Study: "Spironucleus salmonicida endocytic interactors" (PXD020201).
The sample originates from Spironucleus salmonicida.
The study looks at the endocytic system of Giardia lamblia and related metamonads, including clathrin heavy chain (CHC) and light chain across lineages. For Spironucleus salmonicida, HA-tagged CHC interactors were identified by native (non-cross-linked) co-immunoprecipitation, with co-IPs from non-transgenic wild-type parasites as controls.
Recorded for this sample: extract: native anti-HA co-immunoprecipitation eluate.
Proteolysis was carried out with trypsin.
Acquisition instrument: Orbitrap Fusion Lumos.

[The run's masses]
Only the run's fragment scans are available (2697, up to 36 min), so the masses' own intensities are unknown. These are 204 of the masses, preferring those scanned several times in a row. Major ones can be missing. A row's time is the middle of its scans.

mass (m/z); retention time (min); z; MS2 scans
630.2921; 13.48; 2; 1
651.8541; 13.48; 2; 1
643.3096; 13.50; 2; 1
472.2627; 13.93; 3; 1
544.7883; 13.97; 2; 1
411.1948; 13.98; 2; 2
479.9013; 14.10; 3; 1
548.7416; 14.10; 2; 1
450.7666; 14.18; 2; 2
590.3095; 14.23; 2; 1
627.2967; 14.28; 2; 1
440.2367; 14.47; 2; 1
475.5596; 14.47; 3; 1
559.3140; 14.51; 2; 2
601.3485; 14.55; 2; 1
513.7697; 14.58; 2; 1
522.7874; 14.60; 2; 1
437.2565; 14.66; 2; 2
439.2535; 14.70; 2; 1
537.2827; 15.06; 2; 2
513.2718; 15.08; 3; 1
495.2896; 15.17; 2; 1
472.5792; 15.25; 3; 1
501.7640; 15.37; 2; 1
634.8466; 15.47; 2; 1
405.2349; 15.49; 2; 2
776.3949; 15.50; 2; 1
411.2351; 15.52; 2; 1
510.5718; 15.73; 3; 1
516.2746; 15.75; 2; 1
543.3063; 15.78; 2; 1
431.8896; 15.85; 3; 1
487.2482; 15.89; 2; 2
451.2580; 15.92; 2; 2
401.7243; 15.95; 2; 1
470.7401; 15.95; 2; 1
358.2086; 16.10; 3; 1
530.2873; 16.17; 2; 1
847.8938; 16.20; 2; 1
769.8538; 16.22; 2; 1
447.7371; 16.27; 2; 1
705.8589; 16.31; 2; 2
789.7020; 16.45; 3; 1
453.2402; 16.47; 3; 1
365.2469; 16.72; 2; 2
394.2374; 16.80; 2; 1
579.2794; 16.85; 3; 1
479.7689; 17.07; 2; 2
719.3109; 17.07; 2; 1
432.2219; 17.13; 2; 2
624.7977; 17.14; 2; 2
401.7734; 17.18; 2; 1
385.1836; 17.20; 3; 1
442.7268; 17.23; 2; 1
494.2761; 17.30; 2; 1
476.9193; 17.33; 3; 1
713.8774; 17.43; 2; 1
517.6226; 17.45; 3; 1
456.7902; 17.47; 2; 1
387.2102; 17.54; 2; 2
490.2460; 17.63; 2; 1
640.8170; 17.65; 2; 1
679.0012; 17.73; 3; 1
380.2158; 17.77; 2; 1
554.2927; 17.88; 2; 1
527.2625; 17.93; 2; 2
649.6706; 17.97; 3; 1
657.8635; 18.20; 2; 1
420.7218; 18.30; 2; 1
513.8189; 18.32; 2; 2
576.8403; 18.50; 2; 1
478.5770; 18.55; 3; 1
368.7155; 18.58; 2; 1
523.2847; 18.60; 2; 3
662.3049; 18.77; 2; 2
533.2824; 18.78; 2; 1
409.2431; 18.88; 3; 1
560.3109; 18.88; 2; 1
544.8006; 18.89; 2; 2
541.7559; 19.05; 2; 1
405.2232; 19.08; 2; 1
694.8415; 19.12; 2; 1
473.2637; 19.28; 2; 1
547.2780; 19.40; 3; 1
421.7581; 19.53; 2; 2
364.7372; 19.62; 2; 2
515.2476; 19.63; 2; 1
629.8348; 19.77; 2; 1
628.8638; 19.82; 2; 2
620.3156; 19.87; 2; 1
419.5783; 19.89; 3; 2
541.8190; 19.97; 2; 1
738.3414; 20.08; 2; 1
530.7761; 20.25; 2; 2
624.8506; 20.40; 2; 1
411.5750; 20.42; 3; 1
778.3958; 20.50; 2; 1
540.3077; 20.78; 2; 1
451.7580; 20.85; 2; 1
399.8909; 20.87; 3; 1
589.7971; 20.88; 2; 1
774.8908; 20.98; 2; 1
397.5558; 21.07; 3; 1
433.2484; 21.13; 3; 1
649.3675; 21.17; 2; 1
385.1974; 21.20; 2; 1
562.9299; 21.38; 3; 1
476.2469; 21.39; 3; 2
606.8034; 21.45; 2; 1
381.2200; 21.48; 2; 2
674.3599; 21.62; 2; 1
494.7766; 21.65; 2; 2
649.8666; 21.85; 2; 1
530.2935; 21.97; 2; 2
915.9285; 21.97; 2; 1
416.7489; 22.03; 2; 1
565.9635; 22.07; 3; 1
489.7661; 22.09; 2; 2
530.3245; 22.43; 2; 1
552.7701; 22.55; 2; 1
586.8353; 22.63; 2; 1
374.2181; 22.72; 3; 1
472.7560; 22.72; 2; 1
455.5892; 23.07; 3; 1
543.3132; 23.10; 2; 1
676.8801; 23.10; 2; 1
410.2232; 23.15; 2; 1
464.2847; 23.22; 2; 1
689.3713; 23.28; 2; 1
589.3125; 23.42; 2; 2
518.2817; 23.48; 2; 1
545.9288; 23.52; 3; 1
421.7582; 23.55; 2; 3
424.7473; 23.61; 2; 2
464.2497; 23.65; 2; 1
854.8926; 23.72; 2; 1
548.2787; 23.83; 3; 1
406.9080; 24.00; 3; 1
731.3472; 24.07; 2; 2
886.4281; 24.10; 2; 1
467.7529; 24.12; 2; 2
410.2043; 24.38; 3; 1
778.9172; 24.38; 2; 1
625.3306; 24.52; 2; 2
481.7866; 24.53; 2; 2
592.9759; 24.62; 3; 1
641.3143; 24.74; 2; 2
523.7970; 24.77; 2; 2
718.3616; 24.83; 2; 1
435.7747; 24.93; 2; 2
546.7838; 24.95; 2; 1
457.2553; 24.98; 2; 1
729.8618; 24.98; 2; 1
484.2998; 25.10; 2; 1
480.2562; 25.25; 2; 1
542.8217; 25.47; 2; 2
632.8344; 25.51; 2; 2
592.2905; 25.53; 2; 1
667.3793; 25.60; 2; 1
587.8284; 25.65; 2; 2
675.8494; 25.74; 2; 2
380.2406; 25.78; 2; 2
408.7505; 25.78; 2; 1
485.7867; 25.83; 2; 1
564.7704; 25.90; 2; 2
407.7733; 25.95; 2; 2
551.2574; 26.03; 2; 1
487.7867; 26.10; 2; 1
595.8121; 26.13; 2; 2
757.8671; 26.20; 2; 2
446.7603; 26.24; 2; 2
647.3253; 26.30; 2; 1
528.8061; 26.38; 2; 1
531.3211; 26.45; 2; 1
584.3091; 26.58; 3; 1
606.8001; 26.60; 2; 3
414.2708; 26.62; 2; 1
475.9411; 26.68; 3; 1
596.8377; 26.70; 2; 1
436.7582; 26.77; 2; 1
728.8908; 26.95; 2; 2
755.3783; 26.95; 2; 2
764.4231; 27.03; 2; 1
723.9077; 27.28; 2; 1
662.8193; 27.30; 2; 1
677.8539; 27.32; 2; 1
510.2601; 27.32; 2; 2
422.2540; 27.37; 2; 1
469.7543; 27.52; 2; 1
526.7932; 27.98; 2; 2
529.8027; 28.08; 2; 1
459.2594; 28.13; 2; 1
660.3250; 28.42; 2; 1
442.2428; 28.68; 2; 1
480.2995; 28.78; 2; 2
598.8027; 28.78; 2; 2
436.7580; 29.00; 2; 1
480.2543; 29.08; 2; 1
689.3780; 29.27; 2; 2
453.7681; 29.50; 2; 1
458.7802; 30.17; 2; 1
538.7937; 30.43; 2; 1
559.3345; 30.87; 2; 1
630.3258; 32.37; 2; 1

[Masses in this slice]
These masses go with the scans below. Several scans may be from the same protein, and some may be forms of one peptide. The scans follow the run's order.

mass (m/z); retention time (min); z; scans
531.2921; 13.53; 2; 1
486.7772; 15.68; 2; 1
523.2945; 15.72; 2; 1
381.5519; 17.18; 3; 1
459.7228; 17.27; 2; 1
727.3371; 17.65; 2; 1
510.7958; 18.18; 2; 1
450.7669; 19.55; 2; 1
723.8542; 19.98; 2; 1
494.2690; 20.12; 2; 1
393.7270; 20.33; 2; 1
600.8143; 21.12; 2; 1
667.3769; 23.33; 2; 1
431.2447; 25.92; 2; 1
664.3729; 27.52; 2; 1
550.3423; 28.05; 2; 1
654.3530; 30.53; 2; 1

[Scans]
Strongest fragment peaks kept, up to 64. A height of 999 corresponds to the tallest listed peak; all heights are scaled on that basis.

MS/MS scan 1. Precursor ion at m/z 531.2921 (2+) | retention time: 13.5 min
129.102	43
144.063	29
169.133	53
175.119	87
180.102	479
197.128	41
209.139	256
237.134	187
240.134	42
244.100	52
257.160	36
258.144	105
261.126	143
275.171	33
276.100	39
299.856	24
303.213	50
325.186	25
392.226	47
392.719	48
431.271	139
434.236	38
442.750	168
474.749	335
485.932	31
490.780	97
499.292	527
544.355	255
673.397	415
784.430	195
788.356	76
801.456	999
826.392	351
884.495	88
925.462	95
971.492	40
Explained peaks: y1 at 175.12 | y2 at 303.21 | y3 at 431.27 | y4 at 544.36 | y5 at 673.40 | y6 at 801.46 | y7++ at 474.75 | b2 at 261.13 | y6-NH3 at 784.43 | y6-H2O++ at 392.23 | y6-NH3++ at 392.72 | y7-CH4SO at 884.50 | y7-CH4SO++ at 442.75 | b2-CH4SO at 197.13 | b3-CH4SO at 325.19 | p-CH4SO++ at 499.29 | int. QK at 257.16 | int. M[Oxidation]Q at 276.10
Interpretation: LM[Oxidation]QEIQKR
ID confidence: 99%
From: Dpy-30 motif-containing protein (SS50377_16446, V6LSQ8)

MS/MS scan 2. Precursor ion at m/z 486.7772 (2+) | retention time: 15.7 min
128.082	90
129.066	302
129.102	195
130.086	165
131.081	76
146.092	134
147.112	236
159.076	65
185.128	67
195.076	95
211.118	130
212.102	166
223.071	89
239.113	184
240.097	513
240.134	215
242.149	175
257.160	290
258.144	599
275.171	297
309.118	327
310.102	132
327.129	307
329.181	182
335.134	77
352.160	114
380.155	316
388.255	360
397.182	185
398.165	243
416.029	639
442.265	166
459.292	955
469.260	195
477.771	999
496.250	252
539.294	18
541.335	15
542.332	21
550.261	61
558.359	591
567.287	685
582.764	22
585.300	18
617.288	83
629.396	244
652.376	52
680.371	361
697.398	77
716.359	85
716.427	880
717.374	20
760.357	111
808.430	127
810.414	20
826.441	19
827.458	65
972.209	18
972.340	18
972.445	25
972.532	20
Explained peaks: y1 at 147.11 | y2 at 275.17 | y3 at 388.26 | y4 at 459.29 | y5 at 558.36 | y6 at 629.40 | y7 at 716.43 | b6 at 585.30 | b8 at 826.44 | y1-H2O at 129.10 | y1-NH3 at 130.09 | y2-H2O at 257.16 | y2-NH3 at 258.14 | y4-NH3 at 442.27 | y5-NH3 at 541.34 | y8-NH3 at 827.46 | b2-H2O at 239.11 | b2-NH3 at 240.10 | b3-NH3 at 327.13 | b4-H2O at 397.18 | b4-NH3 at 398.17 | b5-H2O at 496.25 | b6-H2O at 567.29 | b7-H2O at 680.37 | b8-H2O at 808.43 | p-H2O++ at 477.77 | int. SA-CO at 131.08 | int. SA at 159.08 | int. AL at 185.13 | int. LQ at 242.15 | int. SAVA at 329.18
Interpretation: QQSAVALQK
ID confidence: 99%
From: Tetratricopeptide repeat protein 21A/21B C-terminal ARM domain-containing protein (SS50377_16177, V6LH63)

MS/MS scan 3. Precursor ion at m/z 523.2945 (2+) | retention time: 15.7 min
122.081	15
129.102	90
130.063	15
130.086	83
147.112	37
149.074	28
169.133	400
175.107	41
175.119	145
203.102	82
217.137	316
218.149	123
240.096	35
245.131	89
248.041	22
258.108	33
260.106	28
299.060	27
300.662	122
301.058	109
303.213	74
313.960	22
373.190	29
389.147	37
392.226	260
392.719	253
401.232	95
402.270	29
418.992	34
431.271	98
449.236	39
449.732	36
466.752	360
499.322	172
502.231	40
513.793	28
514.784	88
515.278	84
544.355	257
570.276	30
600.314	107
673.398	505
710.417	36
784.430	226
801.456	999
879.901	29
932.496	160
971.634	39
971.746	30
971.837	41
Against scan 1, the neutral mass is about 16.00 Da lighter. Shared peaks include that scan's y1, y2, y3, y4, y5 and y6. Shifted by that mass, divided by the ion's charge: that scan's b2 to 245.13, y7++ to 466.75.
Explained peaks: y1 at 175.12 | y2 at 303.21 | y3 at 431.27 | y4 at 544.36 | y5 at 673.40 | y6 at 801.46 | y6++ at 401.23 | y7 at 932.50 | y7++ at 466.75 | b2 at 245.13 | b3 at 373.19 | b4 at 502.23 | y6-NH3 at 784.43 | y6-H2O++ at 392.23 | y6-NH3++ at 392.72 | a2 at 217.14 | p-NH3++ at 514.78 | int. QE-H2O at 240.10 | int. QE at 258.11 | int. MQ at 260.11 | int. MQE at 389.15
Interpretation: LMQEIQKR
ID confidence: 99%
From: Dpy-30 motif-containing protein (SS50377_16446, V6LSQ8)

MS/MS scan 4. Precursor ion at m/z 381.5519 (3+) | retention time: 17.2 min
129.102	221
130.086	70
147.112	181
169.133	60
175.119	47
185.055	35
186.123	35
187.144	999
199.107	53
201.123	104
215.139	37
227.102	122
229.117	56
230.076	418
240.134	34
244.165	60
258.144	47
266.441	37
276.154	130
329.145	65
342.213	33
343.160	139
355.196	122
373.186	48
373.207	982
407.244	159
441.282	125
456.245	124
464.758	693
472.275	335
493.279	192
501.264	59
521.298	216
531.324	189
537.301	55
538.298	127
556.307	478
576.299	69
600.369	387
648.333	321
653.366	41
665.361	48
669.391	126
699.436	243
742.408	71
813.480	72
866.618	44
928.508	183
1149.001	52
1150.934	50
Explained peaks: y1 at 147.11 | y2 at 276.15 | y3 at 373.21 | y4 at 472.28 | y5 at 600.37 | y6 at 699.44 | y7 at 813.48 | y7++ at 407.24 | y8 at 928.51 | y8++ at 464.76 | y9++ at 521.30 | b2 at 215.14 | y1-H2O at 129.10 | y1-NH3 at 130.09 | y2-H2O at 258.14 | y3-H2O at 355.20 | y8-NH3++ at 456.25 | b6-H2O at 653.37 | a2 at 187.14 | int. PE-CO at 199.11 | int. ID-CO at 201.12 | int. PE at 227.10 | int. ID at 229.12 | int. DN at 230.08 | int. DNV at 329.15 | int. NVK at 342.21 | int. IDN at 343.16 | int. NVKV at 441.28
Interpretation: TIDNVKVPEK
ID confidence: 99%
From: Dpy-30 motif-containing protein (SS50377_16446, V6LSQ8)

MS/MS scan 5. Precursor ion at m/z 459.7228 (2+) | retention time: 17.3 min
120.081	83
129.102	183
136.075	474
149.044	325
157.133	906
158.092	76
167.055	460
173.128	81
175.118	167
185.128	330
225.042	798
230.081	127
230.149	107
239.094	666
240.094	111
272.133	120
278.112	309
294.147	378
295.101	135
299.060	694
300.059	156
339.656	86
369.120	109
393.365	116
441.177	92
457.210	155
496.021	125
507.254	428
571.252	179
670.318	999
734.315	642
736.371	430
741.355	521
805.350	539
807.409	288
Explained peaks: y2 at 294.15 | y3 at 457.21 | y4 at 571.25 | y5 at 734.32 | y6 at 805.35 | b2 at 185.13 | y1-H2O at 129.10 | y2-CH4SO at 230.15 | y4-CH4SO at 507.25 | y5-CH4SO at 670.32 | y6-CH4SO at 741.36 | a2 at 157.13 | int. YNY at 441.18 | immonium Y at 136.08
Interpretation: LAYNYM[Oxidation]K
ID confidence: 99%
From: Tetratricopeptide repeat protein 21A/21B C-terminal ARM domain-containing protein (SS50377_16177, V6LH63)

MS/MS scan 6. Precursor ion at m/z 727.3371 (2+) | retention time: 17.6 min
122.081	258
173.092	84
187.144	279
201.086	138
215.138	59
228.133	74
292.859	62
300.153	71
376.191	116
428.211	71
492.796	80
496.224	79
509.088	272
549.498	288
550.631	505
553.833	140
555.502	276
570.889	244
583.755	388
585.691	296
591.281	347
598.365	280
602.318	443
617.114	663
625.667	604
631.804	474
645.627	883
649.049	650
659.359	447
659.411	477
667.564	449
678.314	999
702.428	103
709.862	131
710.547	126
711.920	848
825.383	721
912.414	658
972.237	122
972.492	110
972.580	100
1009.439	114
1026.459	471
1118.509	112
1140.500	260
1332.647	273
Explained peaks: y3 at 376.19 | y5 at 591.28 | y6 at 678.31 | y7 at 825.38 | y8 at 912.41 | y9 at 1026.46 | y10 at 1140.50 | b2 at 201.09 | b4 at 428.21 | y9-NH3 at 1009.44 | a2 at 173.09
Interpretation: EALNNSFSSQNSR
ID confidence: 99%
From: Tetratricopeptide repeat protein 21A/21B C-terminal ARM domain-containing protein (SS50377_16177, V6LH63)

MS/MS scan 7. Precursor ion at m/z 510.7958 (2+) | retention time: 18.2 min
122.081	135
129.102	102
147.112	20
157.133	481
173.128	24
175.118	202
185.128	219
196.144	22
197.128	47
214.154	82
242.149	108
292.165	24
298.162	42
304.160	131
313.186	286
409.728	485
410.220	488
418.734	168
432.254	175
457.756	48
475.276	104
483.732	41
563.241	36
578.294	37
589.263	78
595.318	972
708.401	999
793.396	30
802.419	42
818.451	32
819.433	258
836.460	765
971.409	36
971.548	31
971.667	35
Explained peaks: y1 at 175.12 | y2 at 304.16 | y3 at 432.25 | y4 at 595.32 | y4++ at 298.16 | y5 at 708.40 | y6 at 836.46 | y6++ at 418.73 | y7++ at 475.28 | b2 at 185.13 | b3 at 313.19 | y4-NH3 at 578.29 | y6-H2O at 818.45 | y6-NH3 at 819.43 | y6-H2O++ at 409.73 | y6-NH3++ at 410.22 | a2 at 157.13 | int. LQ-CO at 214.15 | int. LQ at 242.15 | int. YK at 292.17
Interpretation: ALQIYKER
ID confidence: 99%
From: Dpy-30 motif-containing protein (SS50377_16446, V6LSQ8)

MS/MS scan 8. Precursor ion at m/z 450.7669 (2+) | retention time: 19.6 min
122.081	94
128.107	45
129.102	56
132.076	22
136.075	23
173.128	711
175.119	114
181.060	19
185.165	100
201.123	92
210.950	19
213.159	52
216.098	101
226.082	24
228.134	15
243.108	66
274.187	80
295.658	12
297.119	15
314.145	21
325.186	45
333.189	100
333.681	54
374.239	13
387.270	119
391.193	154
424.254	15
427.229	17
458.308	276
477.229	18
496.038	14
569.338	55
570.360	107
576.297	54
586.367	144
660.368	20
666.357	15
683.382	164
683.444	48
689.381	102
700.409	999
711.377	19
Explained peaks: y1 at 175.12 | y2 at 274.19 | y3 at 387.27 | y4 at 458.31 | y5 at 586.37 | y6 at 700.41 | b2 at 201.12 | y5-NH3 at 569.34 | y6-NH3 at 683.38 | a2 at 173.13 | int. LV-CO at 185.17 | int. LV at 213.16 | int. IN at 228.13 | int. NQ at 243.11 | int. NQA at 314.15 | int. INQA at 427.23
Interpretation: SINQALVR
ID confidence: 99%
From: S1 motif domain-containing protein (SS50377_10450, V6LXF8)

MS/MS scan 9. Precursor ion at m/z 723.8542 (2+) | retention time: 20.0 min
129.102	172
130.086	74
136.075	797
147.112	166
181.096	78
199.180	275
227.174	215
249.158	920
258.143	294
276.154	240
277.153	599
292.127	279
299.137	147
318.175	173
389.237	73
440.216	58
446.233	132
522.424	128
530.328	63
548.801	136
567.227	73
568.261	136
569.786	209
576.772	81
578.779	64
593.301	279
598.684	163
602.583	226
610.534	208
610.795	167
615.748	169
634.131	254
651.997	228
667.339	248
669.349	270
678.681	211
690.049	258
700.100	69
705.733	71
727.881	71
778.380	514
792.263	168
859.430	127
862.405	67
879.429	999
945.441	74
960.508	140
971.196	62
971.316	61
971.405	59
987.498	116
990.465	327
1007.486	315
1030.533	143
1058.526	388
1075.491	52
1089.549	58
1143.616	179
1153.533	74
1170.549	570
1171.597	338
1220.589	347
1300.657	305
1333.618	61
Explained peaks: y1 at 147.11 | y3 at 318.18 | y4 at 446.23 | y5 at 593.30 | y7 at 778.38 | y8 at 879.43 | y9 at 1007.49 | y10 at 1170.55 | y11 at 1333.62 | b2 at 277.15 | b3 at 440.22 | y1-H2O at 129.10 | y1-NH3 at 130.09 | y8-NH3 at 862.41 | y9-NH3 at 990.47 | y10-H2O++ at 576.77 | a2 at 249.16 | int. YQ at 292.13 | immonium Y at 136.08
Interpretation: IYYQTGQFQNGK
ID confidence: 99%
From: S1 motif domain-containing protein (SS50377_10450, V6LXF8)
Looks chimeric with: ILMETRDQAIEK [z=2] - b2 at 227.17 | y2 at 276.15 | y3 at 389.24 | b7 at 859.43 | y8 at 960.51 | b9 at 1058.53 | y9 at 1089.55 | y10 at 1220.59 | b11 at 1300.66

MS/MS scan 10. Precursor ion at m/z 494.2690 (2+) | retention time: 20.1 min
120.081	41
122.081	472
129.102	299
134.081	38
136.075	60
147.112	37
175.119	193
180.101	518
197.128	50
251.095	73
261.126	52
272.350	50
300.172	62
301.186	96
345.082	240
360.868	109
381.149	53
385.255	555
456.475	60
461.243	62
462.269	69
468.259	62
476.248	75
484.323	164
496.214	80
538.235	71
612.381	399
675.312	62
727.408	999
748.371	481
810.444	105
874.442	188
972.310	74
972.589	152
Explained peaks: y1 at 175.12 | y3 at 385.26 | y4 at 484.32 | y5 at 612.38 | y6 at 727.41 | y7 at 874.44 | b2 at 261.13 | y7-CH4SO at 810.44 | b2-CH4SO at 197.13 | p-CH4SO++ at 462.27
Interpretation: LM[Oxidation]DQVPIR
ID confidence: 99%
From: 40S ribosomal protein S3 (SS50377_19169, V6LAG7)

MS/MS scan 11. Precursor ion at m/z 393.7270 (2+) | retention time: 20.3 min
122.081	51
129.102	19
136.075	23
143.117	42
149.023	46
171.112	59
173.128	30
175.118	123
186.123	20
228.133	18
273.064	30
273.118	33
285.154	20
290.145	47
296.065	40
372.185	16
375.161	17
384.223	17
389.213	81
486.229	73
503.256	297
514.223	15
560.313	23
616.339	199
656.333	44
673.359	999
Explained peaks: y1 at 175.12 | y2 at 290.15 | y3 at 389.21 | y4 at 503.26 | y5 at 616.34 | y6 at 673.36 | b2 at 171.11 | y2-NH3 at 273.12 | y3-NH3 at 372.19 | y4-NH3 at 486.23 | y6-NH3 at 656.33 | a2 at 143.12 | int. LN at 228.13 | int. GLN at 285.15 | int. GLNV at 384.22
Interpretation: IGLNVDR
ID confidence: 99%
From: Tetratricopeptide repeat protein 21A/21B C-terminal ARM domain-containing protein (SS50377_16177, V6LH63)

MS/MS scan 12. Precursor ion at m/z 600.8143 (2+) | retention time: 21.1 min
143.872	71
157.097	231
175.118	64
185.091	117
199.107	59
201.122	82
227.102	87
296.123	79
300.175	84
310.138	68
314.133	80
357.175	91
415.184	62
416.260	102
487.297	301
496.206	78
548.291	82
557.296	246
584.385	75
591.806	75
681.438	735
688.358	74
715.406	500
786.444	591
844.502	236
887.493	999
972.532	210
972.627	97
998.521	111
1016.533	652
Explained peaks: y1 at 175.12 | y3 at 416.26 | y4 at 487.30 | y6 at 715.41 | y7 at 786.44 | y8 at 887.49 | y9 at 1016.53 | y10++ at 557.30 | b2 at 185.09 | b3 at 314.13 | b4 at 415.18 | y9-H2O at 998.52 | y10-H2O++ at 548.29 | b3-H2O at 296.12 | a2 at 157.10 | p-H2O++ at 591.81 | int. PE-CO at 199.11 | int. PE at 227.10
Interpretation: SPETADLALQR
ID confidence: 99%
From: Tetratricopeptide repeat protein 21A/21B C-terminal ARM domain-containing protein (SS50377_16177, V6LH63)

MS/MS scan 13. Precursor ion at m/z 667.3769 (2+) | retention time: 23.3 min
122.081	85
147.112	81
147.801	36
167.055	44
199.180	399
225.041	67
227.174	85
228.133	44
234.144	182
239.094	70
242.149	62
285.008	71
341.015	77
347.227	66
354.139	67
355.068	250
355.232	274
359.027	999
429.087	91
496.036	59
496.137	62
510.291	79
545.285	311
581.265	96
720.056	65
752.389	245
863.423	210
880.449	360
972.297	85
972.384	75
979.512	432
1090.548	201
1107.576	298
Explained peaks: y1 at 147.11 | y2 at 234.14 | y3 at 347.23 | y4 at 510.29 | y6 at 752.39 | y7 at 880.45 | y8 at 979.51 | y9 at 1107.58 | b2 at 227.17 | b3 at 355.23 | y7-NH3 at 863.42 | y9-NH3 at 1090.55 | y9-H2O++ at 545.29 | a2 at 199.18 | int. QV at 228.13 | int. LQ at 242.15
Interpretation: ILQVQNQYLSK
ID confidence: 99%
From: Uncharacterized protein (SS50377_15087, V6LKH3)

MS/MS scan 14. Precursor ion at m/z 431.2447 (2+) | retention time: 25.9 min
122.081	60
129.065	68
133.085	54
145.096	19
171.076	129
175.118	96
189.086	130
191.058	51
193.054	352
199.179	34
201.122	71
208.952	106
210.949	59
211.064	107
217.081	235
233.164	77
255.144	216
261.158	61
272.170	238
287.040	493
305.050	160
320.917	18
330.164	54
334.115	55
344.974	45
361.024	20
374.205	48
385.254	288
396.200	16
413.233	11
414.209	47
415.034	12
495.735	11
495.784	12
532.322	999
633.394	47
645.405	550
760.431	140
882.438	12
Explained peaks: y1 at 175.12 | y2 at 272.17 | y3 at 385.25 | y4 at 532.32 | y5 at 645.41 | y6 at 760.43 | b2 at 217.08 | b3 at 330.16 | y2-NH3 at 255.14 | a2 at 189.09 | int. IF-CO at 233.16 | int. IF at 261.16
Interpretation: TDIFIPR
ID confidence: 99%
From: S1 motif domain-containing protein (SS50377_10450, V6LXF8)

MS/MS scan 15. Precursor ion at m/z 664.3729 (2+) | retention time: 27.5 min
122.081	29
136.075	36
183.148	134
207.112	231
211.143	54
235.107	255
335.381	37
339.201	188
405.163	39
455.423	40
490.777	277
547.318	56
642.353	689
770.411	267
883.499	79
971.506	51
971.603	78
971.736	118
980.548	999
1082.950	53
Explained peaks: y5 at 642.35 | y6 at 770.41 | y7 at 883.50 | y8 at 980.55 | y8++ at 490.78 | y9++ at 547.32 | b2 at 235.11 | a2 at 207.11 | int. LP-CO at 183.15 | int. LP at 211.14 | int. PIQ at 339.20 | immonium Y at 136.08
Interpretation: AYLPIQPELQR
ID confidence: 99%
From: S1 motif domain-containing protein (SS50377_10450, V6LXF8)

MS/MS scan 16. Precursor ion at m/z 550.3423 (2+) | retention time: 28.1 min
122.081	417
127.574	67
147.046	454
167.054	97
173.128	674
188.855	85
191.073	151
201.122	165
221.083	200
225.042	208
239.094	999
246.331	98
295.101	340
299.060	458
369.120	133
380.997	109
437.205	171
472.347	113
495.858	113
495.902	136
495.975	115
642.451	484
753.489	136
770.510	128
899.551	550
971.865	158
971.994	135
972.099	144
Explained peaks: y4 at 472.35 | y6 at 642.45 | y7 at 770.51 | y8 at 899.55 | b2 at 201.12 | y7-NH3 at 753.49 | a2 at 173.13
Interpretation: SIEQAVLVIK
ID confidence: 90%
From: Tetratricopeptide repeat protein 21A/21B C-terminal ARM domain-containing protein (SS50377_16177, V6LH63)

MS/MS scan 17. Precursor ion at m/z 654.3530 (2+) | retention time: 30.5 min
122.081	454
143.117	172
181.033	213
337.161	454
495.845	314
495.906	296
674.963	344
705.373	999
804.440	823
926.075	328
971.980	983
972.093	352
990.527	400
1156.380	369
Explained peaks: y7 at 705.37 | y8 at 804.44 | y9 at 990.53 | a2 at 143.12
Interpretation: AVFWVDSGVISK
ID confidence: 90%
From: Tetratricopeptide repeat protein 21A/21B C-terminal ARM domain-containing protein (SS50377_16177, V6LH63)

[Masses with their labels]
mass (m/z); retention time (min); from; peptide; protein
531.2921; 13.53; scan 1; LM[Oxidation]QEIQKR; Dpy-30 motif-containing protein (V6LSQ8)
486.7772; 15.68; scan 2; QQSAVALQK; Tetratricopeptide repeat protein 21A/21B C-terminal ARM domain-containing protein (V6LH63)
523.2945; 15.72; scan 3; LMQEIQKR; Dpy-30 motif-containing protein (V6LSQ8)
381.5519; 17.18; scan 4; TIDNVKVPEK; Dpy-30 motif-containing protein (V6LSQ8)
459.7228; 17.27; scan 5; LAYNYM[Oxidation]K; Tetratricopeptide repeat protein 21A/21B C-terminal ARM domain-containing protein (V6LH63)
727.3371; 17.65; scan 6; EALNNSFSSQNSR; Tetratricopeptide repeat protein 21A/21B C-terminal ARM domain-containing protein (V6LH63)
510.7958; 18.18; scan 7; ALQIYKER; Dpy-30 motif-containing protein (V6LSQ8)
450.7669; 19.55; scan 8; SINQALVR; S1 motif domain-containing protein (V6LXF8)
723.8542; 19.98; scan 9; IYYQTGQFQNGK; S1 motif domain-containing protein (V6LXF8)
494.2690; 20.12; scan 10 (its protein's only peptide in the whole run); LM[Oxidation]DQVPIR; 40S ribosomal protein S3 (V6LAG7) (rests on one peptide)
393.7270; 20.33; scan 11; IGLNVDR; Tetratricopeptide repeat protein 21A/21B C-terminal ARM domain-containing protein (V6LH63)
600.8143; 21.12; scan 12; SPETADLALQR; Tetratricopeptide repeat protein 21A/21B C-terminal ARM domain-containing protein (V6LH63)
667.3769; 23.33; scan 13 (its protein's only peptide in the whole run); ILQVQNQYLSK; Uncharacterized protein (V6LKH3) (rests on one peptide)
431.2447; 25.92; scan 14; TDIFIPR; S1 motif domain-containing protein (V6LXF8)
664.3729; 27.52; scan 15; AYLPIQPELQR; S1 motif domain-containing protein (V6LXF8)
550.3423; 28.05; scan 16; SIEQAVLVIK; Tetratricopeptide repeat protein 21A/21B C-terminal ARM domain-containing protein (V6LH63)
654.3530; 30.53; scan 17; AVFWVDSGVISK; Tetratricopeptide repeat protein 21A/21B C-terminal ARM domain-containing protein (V6LH63)

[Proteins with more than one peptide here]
- Scans 1, 3, 4 and 7: 3 peptides of Dpy-30 motif-containing protein (SS50377_16446, V6LSQ8). These scans cover residues 731-738, 914-923 and 986-993 of its 1083 residues.
- Scans 2, 5, 6, 11, 12, 16 and 17: 7 peptides of Tetratricopeptide repeat protein 21A/21B C-terminal ARM domain-containing protein (SS50377_16177, V6LH63). These scans cover residues 288-298, 640-652, 770-779, 926-937, 1103-1109, 1242-1250 and 1508-1514 of its 1555 residues.
- Scans 8, 9, 14 and 15: 4 peptides of S1 motif domain-containing protein (SS50377_10450, V6LXF8). These scans cover residues 248-258, 532-539, 1000-1006 and 1334-1345 of its 1411 residues.